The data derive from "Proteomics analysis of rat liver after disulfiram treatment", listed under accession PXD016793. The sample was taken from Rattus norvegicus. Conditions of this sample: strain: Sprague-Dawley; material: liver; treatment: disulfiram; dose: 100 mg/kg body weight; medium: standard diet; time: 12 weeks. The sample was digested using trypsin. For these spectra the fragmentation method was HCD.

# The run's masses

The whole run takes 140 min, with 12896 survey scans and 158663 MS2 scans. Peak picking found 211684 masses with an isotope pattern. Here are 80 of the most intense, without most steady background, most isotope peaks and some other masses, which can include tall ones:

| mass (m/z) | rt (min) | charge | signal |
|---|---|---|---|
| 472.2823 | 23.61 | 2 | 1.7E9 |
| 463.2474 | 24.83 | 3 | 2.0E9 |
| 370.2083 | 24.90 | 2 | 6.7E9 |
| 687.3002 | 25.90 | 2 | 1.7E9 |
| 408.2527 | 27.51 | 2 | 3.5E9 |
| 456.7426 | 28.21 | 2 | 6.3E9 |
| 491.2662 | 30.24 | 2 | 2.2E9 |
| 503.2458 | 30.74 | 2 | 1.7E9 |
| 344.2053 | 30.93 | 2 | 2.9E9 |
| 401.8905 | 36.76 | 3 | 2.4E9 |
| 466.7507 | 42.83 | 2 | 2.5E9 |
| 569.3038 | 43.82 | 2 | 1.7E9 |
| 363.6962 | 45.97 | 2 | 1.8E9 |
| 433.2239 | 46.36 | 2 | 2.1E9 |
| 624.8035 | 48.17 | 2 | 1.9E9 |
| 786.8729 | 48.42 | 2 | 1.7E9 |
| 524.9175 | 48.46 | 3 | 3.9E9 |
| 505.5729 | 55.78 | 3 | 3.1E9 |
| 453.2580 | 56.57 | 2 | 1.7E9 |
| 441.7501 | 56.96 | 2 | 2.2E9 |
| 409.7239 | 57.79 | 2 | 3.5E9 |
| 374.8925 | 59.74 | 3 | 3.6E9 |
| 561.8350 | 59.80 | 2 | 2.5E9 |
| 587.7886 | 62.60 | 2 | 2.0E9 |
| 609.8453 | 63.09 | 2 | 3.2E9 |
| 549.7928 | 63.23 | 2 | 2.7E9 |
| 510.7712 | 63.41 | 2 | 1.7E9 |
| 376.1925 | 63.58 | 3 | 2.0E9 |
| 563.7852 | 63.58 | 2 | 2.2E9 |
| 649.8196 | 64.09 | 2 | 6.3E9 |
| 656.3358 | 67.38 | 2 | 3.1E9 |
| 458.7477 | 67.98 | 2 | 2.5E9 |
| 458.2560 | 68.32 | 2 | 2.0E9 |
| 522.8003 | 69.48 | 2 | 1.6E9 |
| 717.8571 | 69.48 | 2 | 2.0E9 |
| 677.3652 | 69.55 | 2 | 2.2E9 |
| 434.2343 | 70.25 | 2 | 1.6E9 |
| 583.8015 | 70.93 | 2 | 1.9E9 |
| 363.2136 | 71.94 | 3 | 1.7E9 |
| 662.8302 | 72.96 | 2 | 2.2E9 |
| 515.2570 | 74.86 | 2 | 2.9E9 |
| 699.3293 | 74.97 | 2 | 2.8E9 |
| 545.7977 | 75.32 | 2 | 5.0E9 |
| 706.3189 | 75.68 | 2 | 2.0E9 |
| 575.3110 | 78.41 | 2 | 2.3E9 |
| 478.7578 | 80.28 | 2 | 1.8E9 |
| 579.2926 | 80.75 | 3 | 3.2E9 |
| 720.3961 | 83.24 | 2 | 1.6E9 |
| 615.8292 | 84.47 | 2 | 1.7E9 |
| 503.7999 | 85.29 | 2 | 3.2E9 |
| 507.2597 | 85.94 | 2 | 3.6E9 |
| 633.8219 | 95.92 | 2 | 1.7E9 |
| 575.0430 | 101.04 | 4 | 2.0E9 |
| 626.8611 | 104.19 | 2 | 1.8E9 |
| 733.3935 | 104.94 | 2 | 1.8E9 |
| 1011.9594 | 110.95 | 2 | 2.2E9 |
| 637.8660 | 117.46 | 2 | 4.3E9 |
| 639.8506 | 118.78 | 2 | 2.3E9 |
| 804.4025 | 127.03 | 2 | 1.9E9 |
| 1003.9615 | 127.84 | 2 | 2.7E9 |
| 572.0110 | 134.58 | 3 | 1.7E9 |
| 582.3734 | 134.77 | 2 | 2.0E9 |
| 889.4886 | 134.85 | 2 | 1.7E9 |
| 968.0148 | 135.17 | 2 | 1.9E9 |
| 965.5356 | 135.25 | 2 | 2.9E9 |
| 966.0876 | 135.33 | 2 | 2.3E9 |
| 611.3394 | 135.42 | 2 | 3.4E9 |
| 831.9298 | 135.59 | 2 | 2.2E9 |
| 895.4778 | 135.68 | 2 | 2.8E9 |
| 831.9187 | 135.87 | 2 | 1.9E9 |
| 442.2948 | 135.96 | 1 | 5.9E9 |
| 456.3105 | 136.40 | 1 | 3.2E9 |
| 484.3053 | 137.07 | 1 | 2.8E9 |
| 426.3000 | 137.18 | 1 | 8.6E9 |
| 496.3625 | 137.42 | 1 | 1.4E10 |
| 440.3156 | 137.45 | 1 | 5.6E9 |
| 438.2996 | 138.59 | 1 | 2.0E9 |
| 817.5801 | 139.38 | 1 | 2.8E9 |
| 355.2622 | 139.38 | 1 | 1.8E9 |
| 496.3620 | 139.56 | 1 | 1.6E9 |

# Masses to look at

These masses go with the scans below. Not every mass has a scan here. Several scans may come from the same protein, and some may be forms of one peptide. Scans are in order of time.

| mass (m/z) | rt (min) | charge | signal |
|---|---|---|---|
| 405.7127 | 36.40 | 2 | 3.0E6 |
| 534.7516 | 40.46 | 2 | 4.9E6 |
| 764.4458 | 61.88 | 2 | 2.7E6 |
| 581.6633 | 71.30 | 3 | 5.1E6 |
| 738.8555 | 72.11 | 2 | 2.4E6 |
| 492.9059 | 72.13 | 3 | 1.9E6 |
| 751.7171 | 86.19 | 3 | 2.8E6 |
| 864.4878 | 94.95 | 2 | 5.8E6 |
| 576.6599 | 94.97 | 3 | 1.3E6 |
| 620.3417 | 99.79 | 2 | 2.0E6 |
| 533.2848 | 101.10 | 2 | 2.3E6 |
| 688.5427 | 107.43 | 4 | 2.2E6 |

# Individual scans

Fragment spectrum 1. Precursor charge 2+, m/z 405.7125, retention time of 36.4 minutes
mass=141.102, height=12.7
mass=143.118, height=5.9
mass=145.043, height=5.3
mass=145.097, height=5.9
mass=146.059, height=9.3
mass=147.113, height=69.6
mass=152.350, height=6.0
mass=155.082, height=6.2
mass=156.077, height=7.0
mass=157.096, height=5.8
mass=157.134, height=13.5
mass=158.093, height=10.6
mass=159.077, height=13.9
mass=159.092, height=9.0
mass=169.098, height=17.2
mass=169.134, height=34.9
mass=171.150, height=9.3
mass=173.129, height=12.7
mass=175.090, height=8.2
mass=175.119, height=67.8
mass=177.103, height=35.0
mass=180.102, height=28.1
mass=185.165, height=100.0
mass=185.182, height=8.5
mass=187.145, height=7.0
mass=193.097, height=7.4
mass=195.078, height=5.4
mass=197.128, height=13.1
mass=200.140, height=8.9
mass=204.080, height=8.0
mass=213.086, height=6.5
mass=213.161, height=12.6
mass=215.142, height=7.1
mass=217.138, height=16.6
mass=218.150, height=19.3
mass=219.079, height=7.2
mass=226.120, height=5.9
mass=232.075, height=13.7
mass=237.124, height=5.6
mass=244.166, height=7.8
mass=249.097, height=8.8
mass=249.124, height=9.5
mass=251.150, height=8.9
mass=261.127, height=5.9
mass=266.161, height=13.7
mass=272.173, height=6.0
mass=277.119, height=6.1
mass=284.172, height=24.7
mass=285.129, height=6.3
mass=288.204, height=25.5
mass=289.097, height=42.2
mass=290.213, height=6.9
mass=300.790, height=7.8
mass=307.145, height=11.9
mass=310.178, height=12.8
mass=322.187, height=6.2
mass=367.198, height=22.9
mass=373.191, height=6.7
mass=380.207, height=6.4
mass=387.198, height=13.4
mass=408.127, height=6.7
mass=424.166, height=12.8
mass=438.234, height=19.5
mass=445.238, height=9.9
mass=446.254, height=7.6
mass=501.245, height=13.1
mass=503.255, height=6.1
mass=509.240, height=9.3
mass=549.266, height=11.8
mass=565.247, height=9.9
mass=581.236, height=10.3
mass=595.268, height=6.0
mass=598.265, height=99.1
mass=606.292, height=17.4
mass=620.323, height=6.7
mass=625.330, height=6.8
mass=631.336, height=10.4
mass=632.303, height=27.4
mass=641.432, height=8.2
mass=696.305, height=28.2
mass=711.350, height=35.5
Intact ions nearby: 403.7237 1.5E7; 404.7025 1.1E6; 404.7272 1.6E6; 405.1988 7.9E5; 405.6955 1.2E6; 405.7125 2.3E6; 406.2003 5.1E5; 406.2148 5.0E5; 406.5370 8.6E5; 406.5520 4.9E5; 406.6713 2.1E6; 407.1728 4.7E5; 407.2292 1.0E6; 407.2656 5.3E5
What each peak is: 147.113: y1; 310.178: y2; 367.198: y3; 438.234: y4; 598.265: y5; 711.350: y6; 213.161: b2; 373.191: b3; 501.245: b5; 581.236: y5-NH3; 185.165: a2; 289.097: internal C[+57.0215]AG
Ranking: {"VIC[+57.0215]AGYK": 0.99}

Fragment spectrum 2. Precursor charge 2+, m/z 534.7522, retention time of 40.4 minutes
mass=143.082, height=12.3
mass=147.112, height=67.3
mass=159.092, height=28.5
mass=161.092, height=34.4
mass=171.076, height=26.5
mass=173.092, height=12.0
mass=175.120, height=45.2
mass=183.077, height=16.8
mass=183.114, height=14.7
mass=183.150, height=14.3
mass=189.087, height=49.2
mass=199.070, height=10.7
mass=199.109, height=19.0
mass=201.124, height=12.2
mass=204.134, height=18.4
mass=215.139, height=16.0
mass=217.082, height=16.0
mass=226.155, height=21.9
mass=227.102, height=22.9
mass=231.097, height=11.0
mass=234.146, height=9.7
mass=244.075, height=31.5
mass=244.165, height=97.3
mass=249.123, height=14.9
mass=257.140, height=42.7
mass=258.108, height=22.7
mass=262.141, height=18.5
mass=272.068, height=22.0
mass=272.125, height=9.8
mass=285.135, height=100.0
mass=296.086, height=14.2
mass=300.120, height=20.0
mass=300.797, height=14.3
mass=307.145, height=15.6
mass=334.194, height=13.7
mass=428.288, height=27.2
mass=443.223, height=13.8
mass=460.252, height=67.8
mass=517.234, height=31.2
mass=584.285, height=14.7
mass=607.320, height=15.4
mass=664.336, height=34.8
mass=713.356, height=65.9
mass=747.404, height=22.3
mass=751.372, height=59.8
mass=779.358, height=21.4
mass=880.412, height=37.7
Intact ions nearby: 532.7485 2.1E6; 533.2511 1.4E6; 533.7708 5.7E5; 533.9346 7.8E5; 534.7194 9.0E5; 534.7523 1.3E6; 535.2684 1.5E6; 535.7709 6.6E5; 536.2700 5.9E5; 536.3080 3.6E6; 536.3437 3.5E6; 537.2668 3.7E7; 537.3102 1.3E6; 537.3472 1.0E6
What each peak is: 175.120: y1; 460.252: y4; 607.320: y5; 664.336: y6; 751.372: y7; 880.412: y8; 189.087: b2; 443.223: y4-NH3; 171.076: b2-H2O; 300.120: b3-H2O; 161.092: a2
Ranking: {"TSESGFPSTR": 0.99}

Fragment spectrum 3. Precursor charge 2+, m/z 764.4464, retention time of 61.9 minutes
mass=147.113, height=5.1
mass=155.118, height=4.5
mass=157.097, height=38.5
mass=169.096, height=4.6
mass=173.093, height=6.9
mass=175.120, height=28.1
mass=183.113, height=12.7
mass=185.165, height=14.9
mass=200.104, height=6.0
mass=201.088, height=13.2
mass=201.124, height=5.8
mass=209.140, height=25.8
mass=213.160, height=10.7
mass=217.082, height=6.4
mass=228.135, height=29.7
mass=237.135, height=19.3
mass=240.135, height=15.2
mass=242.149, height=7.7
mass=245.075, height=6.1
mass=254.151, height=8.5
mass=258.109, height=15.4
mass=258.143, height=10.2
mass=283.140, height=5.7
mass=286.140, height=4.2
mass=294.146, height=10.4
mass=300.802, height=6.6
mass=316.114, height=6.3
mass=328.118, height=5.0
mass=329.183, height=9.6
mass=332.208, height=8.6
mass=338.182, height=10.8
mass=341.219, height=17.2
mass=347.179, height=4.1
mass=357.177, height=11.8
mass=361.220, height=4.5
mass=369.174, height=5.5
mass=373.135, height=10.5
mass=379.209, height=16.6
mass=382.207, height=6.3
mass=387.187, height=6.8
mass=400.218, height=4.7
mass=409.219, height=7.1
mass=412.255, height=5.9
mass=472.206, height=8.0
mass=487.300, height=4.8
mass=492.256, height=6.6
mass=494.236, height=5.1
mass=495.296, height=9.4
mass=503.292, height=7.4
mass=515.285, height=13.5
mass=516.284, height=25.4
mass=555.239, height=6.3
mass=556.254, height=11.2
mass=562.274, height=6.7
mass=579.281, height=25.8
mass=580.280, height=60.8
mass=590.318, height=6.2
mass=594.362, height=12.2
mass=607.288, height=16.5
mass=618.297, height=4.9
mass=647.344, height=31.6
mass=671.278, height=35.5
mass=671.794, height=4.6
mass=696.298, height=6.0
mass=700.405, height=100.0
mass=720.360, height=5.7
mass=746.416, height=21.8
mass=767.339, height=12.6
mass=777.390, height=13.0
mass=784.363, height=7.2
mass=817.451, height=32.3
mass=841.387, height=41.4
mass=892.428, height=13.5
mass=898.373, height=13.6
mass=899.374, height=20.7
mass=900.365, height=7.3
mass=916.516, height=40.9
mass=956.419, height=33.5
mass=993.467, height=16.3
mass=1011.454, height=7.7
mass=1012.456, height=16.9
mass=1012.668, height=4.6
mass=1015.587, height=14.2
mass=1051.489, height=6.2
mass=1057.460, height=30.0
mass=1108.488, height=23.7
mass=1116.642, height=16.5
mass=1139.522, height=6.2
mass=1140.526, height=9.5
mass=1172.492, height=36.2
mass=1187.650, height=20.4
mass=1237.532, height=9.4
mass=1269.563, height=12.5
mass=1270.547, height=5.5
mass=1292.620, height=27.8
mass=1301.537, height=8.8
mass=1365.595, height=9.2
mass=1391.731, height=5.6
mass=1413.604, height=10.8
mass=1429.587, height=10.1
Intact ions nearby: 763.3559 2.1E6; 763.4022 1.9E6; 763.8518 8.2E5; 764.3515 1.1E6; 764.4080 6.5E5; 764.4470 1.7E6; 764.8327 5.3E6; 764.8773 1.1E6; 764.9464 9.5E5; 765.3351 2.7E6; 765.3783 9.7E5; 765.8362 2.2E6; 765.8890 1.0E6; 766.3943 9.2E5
What each peak is: 147.113: y1; 503.292: y5; 590.318: y6; 647.344: y7; 746.416: y8; 817.451: y9; 916.516: y10; 1015.587: y11; 1116.642: y12; 213.160: b2; 341.219: b3; 412.255: b4; 400.218: y9-H2O(2+); 495.296: b5-H2O; 594.362: b6-H2O; 185.165: a2
Ranking: {"VLQATVVAVGSGGK[+57.0215]GK": 0.70}

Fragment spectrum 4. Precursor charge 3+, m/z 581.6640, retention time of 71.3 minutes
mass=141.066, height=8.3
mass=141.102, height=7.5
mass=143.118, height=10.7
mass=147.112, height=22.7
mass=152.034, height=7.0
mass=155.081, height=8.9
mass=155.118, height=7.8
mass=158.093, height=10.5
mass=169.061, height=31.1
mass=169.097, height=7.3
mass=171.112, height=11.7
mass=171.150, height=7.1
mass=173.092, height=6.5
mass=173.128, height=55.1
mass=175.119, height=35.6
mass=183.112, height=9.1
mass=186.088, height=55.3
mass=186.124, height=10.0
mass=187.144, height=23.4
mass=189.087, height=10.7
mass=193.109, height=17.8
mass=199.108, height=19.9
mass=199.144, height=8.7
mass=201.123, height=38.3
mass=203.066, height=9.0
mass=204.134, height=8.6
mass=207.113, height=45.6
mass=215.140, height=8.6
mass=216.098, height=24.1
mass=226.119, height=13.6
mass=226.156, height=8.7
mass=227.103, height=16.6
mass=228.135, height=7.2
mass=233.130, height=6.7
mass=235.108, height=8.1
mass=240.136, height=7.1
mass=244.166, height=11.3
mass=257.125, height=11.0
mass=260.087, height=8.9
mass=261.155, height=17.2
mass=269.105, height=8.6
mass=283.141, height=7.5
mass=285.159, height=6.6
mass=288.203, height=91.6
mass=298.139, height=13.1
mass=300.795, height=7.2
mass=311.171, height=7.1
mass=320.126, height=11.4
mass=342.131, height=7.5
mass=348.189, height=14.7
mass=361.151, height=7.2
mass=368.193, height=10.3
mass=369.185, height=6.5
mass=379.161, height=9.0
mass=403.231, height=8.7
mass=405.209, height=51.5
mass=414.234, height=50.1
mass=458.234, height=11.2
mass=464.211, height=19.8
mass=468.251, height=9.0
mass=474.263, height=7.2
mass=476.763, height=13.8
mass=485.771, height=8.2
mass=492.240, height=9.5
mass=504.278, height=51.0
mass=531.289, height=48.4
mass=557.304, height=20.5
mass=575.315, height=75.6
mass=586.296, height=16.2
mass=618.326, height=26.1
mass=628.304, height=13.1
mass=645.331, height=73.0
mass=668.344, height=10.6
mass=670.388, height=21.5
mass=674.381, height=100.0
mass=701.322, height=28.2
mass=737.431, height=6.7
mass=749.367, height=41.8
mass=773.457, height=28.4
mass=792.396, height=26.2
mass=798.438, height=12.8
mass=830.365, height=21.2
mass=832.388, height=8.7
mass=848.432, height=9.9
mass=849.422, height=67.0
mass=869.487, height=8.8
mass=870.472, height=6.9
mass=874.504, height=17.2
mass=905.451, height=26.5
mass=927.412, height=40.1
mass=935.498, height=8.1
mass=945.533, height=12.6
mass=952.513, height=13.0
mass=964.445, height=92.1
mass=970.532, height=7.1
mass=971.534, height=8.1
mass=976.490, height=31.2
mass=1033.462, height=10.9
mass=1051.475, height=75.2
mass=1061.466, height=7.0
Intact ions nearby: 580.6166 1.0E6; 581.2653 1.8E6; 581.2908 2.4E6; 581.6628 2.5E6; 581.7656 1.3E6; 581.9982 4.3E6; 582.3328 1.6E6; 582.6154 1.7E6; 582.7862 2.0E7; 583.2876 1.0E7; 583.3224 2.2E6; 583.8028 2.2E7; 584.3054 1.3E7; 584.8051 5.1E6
What each peak is: 147.112: y1; 204.134: y2; 261.155: y3; 348.189: y4; 405.209: y5; 504.278: y6; 575.315: y7; 674.381: y8; 773.457: y9; 874.504: y10; 945.533: y11; 216.098: b2; 458.234: b4; 557.304: b5; 670.388: b6; 798.438: b7; 869.487: b8; 970.532: b9; 485.771: b9(2+); 186.124: y2-H2O; 952.513: b9-H2O; 476.763: b9-H2O(2+); 228.135: internal AVG; 414.234: internal LQAT; 971.534: b9 iso1
Ranking: {"SQGK[+57.0215]VLQATVVAVGSGGK": 0.70}

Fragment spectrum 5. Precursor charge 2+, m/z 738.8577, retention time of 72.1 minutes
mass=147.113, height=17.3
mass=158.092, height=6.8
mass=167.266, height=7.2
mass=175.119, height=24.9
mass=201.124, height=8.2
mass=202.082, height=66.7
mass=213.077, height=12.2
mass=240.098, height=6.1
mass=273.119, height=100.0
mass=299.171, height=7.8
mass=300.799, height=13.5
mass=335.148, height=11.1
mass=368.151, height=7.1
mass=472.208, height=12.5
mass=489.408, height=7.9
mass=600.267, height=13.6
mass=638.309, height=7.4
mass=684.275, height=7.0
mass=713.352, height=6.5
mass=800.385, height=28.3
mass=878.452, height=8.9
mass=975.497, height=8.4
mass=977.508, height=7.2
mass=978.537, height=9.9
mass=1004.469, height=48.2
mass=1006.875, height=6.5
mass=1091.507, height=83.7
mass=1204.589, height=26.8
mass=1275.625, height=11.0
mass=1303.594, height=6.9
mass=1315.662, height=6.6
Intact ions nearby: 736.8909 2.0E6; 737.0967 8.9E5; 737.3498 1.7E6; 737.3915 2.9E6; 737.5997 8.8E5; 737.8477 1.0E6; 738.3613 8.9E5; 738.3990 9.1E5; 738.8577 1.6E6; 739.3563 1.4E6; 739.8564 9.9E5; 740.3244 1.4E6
What each peak is: 175.119: y1; 335.148: y2; 472.208: y3; 600.267: y4; 713.352: y5; 800.385: y6; 1004.469: y8; 1091.507: y9; 1204.589: y10; 1275.625: y11; 202.082: b2; 273.119: b3; 158.092: y1-NH3; 201.124: internal LS; 299.171: internal NAL
Ranking: {"SNALSGFSLQHC[+57.0215]R": 0.99}

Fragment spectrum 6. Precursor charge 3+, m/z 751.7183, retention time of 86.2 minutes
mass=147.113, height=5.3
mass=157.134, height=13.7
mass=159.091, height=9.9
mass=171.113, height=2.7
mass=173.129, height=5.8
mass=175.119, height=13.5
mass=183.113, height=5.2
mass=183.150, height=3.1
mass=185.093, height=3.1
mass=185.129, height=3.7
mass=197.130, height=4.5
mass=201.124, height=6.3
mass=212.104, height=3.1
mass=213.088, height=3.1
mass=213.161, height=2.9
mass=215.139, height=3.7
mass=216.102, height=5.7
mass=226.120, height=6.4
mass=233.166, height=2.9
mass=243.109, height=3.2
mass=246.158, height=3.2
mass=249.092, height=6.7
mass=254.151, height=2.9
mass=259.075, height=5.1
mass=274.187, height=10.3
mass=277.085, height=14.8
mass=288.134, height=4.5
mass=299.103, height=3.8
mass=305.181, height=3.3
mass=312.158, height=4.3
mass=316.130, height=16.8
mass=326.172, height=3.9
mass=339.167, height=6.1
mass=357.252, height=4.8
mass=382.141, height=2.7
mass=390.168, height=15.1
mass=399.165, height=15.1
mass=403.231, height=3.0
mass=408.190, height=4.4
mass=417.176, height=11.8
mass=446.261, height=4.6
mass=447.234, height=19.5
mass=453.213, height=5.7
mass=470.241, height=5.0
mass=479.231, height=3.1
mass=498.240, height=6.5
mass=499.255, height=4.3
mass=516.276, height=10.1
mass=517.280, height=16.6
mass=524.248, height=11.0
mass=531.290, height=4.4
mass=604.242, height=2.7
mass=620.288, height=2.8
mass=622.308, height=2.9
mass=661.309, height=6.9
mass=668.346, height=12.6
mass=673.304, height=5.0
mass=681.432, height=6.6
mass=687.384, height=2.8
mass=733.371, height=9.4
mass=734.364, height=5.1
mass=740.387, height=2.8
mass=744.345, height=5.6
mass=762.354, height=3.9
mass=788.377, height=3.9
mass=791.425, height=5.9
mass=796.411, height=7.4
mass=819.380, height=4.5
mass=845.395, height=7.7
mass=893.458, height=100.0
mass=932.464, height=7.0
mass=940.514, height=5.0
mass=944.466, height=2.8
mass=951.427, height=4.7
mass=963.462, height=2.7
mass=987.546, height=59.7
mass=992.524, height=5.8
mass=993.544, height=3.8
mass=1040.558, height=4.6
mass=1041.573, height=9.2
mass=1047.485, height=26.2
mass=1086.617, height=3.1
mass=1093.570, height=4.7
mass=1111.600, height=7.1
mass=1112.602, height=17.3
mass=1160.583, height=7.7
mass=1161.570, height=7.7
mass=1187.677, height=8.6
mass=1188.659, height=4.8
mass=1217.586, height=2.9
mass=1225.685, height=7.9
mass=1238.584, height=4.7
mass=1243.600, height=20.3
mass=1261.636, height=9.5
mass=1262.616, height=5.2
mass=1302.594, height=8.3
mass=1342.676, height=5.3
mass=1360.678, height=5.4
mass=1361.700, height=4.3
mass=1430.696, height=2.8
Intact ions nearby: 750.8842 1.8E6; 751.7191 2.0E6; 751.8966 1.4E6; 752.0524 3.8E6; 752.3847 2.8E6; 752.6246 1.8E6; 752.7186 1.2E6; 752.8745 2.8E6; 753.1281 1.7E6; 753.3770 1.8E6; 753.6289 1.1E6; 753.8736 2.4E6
What each peak is: 175.119: y1; 274.187: y2; 403.231: y3; 531.290: y4; 668.346: y5; 796.411: y6; 893.458: y7; 447.234: y7(2+); 992.524: y8; 1093.570: y9; 339.167: b3; 453.213: b4; 524.248: b5; 661.309: b6; 762.354: b7; 819.380: b8; 932.464: b9; 1047.485: b10; 1160.583: b11; 1261.636: b12; 1360.678: b13; 1188.659: y10-H2O; 744.345: b7-H2O; 1243.600: b12-H2O; 622.308: b12-H2O(2+); 1342.676: b13-H2O; 183.113: a2; 734.364: a7
Ranking: {"[-17.0265]-QVQNAHTGLDLTVPQHQEVR": 0.99}

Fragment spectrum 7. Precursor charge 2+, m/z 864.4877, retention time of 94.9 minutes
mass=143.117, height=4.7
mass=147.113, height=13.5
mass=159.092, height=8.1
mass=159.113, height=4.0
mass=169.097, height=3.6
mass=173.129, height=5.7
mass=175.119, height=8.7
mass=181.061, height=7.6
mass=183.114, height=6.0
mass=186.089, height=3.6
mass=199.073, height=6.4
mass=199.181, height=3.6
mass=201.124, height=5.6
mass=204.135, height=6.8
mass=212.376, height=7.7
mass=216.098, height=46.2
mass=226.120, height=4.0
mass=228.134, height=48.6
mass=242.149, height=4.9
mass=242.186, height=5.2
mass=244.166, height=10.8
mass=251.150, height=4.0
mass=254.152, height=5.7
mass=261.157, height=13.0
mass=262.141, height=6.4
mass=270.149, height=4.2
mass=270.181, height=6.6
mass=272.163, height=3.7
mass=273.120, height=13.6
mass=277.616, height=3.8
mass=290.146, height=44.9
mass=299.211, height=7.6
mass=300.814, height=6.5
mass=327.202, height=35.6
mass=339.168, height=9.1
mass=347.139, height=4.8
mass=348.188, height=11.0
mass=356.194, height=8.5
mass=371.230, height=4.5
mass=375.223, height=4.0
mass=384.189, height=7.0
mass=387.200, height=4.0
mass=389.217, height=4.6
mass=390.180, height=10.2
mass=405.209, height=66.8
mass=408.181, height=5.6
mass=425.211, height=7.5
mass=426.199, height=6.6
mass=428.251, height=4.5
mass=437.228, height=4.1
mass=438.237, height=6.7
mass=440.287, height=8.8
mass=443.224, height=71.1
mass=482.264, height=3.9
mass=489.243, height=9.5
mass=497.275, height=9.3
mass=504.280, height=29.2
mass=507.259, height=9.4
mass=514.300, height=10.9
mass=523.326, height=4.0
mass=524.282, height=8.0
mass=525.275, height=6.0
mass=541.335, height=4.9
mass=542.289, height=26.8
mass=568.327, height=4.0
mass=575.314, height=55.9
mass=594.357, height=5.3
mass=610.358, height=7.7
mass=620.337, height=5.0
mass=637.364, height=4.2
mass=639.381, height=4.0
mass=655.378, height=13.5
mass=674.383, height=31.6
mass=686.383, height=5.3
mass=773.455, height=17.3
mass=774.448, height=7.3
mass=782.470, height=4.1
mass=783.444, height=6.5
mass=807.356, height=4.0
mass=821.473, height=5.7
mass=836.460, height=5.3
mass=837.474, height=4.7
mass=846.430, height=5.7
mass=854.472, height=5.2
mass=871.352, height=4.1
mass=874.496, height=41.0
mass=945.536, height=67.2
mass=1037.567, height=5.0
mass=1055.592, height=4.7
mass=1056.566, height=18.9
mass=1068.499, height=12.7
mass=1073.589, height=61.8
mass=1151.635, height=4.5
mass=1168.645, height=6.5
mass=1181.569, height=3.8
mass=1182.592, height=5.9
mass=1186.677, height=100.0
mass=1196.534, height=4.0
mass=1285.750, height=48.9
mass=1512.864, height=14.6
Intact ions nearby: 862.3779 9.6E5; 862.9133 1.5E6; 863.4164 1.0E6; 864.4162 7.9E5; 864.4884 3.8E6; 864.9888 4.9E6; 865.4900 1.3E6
What each peak is: 147.113: y1; 204.135: y2; 261.157: y3; 348.188: y4; 405.209: y5; 504.280: y6; 575.314: y7; 674.383: y8; 773.455: y9; 874.496: y10; 945.536: y11; 1073.589: y12; 1186.677: y13; 1285.750: y14; 1512.864: y16; 216.098: b2; 273.120: b3; 443.224: b4; 542.289: b5; 655.378: b6; 783.444: b7; 854.472: b8; 387.200: y5-H2O; 1055.592: y12-H2O; 1056.566: y12-NH3; 199.073: b2-NH3; 425.211: b4-H2O; 426.199: b4-NH3; 524.282: b5-H2O; 525.275: b5-NH3; 637.364: b6-H2O; 836.460: b8-H2O; 1037.567: b10-NH3; 568.327: b11-H2O(2+); 514.300: a5; 173.129: internal TV-CO; 183.114: internal TV-H2O; 186.089: internal QG; 201.124: internal TV; 228.134: internal GK[+42.0106]; 242.149: internal LQ; 242.186: internal K[+42.0106]V-CO; 254.152: internal ATV-H2O; 270.181: internal K[+42.0106]V; 272.163: internal ATV; 327.202: internal GK[+42.0106]V; 356.194: internal QGK[+42.0106]; 371.230: internal ATVV; 440.287: internal GK[+42.0106]VL; 143.117: immonium K(ac)
Ranking: {"SQGK[+42.0106]VLQATVVAVGSGGK": 0.90}

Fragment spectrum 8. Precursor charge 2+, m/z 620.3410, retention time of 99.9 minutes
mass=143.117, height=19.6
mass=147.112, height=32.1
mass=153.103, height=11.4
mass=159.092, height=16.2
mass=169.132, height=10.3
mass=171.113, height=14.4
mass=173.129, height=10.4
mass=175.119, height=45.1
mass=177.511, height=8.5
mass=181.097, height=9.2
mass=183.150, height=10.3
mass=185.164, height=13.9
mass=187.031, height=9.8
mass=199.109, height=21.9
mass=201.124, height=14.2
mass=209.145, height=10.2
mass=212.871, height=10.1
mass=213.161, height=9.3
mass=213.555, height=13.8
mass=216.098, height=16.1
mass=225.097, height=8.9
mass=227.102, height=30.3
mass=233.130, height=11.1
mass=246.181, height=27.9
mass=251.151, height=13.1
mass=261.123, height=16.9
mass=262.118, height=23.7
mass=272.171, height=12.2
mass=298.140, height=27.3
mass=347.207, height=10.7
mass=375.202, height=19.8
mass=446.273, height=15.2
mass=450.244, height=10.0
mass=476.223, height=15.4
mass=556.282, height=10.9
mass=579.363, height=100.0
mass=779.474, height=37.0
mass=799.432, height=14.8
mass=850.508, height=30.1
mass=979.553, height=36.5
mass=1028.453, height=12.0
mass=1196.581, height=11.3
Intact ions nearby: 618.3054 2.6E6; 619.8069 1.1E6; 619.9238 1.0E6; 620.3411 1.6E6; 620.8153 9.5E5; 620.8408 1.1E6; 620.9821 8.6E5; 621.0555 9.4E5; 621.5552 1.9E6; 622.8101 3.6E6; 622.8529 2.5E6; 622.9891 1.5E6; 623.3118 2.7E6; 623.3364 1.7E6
What each peak is: 175.119: y1; 272.171: y2; 579.363: y5; 779.474: y7; 850.508: y8; 979.553: y9; 261.123: b2; 233.130: a2; 298.140: internal PEA
Ranking: {"YPEASLPPLPR": 0.99}

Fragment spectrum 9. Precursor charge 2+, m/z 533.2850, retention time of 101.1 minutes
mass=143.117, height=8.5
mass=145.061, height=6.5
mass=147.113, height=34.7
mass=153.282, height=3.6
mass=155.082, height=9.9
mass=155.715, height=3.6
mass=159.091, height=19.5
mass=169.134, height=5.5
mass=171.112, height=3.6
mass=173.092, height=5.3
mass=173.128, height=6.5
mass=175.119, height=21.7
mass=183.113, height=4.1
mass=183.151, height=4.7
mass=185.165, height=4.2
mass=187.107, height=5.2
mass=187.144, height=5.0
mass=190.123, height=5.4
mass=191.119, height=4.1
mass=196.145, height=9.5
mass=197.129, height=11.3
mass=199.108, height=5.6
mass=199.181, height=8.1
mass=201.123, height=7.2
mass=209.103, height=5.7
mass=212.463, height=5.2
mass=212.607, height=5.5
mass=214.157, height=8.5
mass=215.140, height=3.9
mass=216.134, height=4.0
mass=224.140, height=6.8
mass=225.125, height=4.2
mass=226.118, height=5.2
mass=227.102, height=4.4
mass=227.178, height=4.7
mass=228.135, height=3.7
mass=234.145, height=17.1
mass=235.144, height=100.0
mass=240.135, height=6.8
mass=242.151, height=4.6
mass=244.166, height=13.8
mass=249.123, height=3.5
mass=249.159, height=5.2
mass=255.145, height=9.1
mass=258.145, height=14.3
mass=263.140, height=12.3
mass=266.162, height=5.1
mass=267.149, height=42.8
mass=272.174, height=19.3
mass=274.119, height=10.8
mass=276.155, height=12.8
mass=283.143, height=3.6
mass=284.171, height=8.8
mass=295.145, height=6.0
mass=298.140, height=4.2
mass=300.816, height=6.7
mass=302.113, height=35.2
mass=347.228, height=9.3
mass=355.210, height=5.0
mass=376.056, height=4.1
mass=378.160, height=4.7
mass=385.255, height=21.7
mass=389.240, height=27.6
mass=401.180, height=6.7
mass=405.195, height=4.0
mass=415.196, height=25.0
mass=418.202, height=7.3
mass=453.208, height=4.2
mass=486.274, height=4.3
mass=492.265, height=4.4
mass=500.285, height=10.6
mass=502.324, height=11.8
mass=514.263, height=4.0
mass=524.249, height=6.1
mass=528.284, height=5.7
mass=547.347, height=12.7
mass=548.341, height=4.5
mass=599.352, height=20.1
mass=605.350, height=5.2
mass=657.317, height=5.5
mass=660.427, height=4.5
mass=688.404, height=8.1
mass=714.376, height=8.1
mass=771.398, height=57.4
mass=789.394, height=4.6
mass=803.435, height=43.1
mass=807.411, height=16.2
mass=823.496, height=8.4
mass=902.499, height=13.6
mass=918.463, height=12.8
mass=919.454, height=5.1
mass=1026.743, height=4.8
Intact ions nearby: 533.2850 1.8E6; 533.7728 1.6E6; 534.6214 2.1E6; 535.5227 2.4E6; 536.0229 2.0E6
What each peak is: 147.113: y1; 276.155: y2; 389.240: y3; 502.324: y4; 688.404: y5; 803.435: y6; 902.499: y7; 263.140: b2; 919.454: b7; 258.145: y2-H2O; 235.144: a2; 401.180: internal VDW; 415.196: internal DWI; 514.263: internal VDWI; 528.284: internal DWIL; 159.091: immonium W
Ranking: {"YVDWILEK": 0.99}

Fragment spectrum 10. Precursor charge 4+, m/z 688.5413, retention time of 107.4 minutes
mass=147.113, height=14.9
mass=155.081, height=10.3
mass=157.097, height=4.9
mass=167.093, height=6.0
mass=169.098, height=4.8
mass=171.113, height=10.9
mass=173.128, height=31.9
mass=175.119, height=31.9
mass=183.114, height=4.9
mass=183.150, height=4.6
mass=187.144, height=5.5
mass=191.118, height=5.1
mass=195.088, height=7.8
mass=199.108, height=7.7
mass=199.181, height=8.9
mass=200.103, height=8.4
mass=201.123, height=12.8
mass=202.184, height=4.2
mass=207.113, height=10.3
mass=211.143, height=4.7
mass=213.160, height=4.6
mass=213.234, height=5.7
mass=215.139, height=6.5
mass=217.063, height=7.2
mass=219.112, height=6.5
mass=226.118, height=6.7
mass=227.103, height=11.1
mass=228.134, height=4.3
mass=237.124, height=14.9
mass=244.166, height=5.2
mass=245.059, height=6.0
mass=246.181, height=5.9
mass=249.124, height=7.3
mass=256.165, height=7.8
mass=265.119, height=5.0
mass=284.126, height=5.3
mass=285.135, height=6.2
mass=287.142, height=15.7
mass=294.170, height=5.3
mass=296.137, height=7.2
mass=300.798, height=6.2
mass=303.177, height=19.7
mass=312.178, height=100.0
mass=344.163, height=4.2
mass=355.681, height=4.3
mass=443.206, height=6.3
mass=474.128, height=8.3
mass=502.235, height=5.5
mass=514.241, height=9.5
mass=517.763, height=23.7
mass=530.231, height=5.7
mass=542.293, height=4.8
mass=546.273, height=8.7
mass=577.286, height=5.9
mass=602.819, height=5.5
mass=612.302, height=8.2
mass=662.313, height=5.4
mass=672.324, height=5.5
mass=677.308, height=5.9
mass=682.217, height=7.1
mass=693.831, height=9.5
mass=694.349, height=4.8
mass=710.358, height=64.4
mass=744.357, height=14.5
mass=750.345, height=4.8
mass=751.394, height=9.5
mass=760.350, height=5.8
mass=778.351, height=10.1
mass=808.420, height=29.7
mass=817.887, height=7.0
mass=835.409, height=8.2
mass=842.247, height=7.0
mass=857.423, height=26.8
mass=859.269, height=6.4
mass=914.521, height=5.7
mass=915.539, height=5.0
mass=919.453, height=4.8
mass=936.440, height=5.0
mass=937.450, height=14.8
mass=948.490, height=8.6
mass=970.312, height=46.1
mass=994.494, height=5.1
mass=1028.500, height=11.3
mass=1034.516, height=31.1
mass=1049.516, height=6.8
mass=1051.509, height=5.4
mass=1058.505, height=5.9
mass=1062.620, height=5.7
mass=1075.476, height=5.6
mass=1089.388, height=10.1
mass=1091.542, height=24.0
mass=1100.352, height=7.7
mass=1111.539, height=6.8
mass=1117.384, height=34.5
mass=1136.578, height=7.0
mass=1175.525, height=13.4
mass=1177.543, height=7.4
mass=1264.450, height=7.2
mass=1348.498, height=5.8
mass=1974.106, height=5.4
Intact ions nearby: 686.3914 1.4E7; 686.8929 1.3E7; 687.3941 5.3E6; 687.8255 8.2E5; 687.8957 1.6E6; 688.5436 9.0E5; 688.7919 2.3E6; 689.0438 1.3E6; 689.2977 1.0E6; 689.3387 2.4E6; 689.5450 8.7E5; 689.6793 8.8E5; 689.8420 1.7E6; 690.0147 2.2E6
What each peak is: 175.119: y1; 312.178: y2; 710.358: y6; 355.681: y6(2+); 857.423: y7; 994.494: y8; 1051.509: y9; 612.302: y11(2+); 693.831: y12(2+); 744.357: y13(2+); 817.887: y14(2+); 245.059: b2; 474.128: b4; 682.217: b6; 842.247: b7; 970.312: b8; 1117.384: b9; 1264.450: b10; 1100.352: b9-NH3; 217.063: a2; 1089.388: a9; 296.137: internal TGH; 443.206: internal TGHF
Ranking: {"C[+39.9949]TNDAHC[+57.0215]QFFTYATGHFPSVDHR": 0.75}

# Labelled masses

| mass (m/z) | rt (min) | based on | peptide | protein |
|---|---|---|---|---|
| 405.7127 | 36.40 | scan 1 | VIC[+57.0215]AGYK | F11 |
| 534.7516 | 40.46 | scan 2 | TSESGFPSTR | F11 |
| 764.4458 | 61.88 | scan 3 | VLQATVVAVGSGGK[+57.0215]GK (uncertain) | Hspe1, if the peptide is right |
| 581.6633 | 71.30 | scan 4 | SQGK[+57.0215]VLQATVVAVGSGGK (uncertain) | Hspe1, if the peptide is right |
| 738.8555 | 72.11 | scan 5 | SNALSGFSLQHC[+57.0215]R | F11 |
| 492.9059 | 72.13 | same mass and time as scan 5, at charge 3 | SNALSGFSLQHC[+57.0215]R | F11 |
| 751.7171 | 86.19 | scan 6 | [-17.0265]-QVQNAHTGLDLTVPQHQEVR | HCLS1-binding protein 3 (A6HAL7) |
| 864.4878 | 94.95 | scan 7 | SQGK[+42.0106]VLQATVVAVGSGGK | Hspe1 |
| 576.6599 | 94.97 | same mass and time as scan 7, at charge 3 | SQGK[+42.0106]VLQATVVAVGSGGK | Hspe1 |
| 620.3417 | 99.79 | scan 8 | YPEASLPPLPR | HCLS1-binding protein 3 (A6HAL7) |
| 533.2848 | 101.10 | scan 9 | YVDWILEK | F11 |
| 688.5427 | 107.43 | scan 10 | C[+39.9949]TNDAHC[+57.0215]QFFTYATGHFPSVDHR (uncertain) | F11, if the peptide is right |

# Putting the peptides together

- Scans 1, 2, 5 and 9: 4 peptides of Coagulation factor XI (F11, A0A0G2K4I9). These scans cover residues 259-268, 272-284, 523-529 and 579-586 of its 590 residues. Scan 10 may belong here too.
- Scans 6 and 8: 2 peptides of HCLS1-binding protein 3 (RGD1311331_predicted, A6HAL7). These scans cover residues 12-31 and 85-95 of its 395 residues.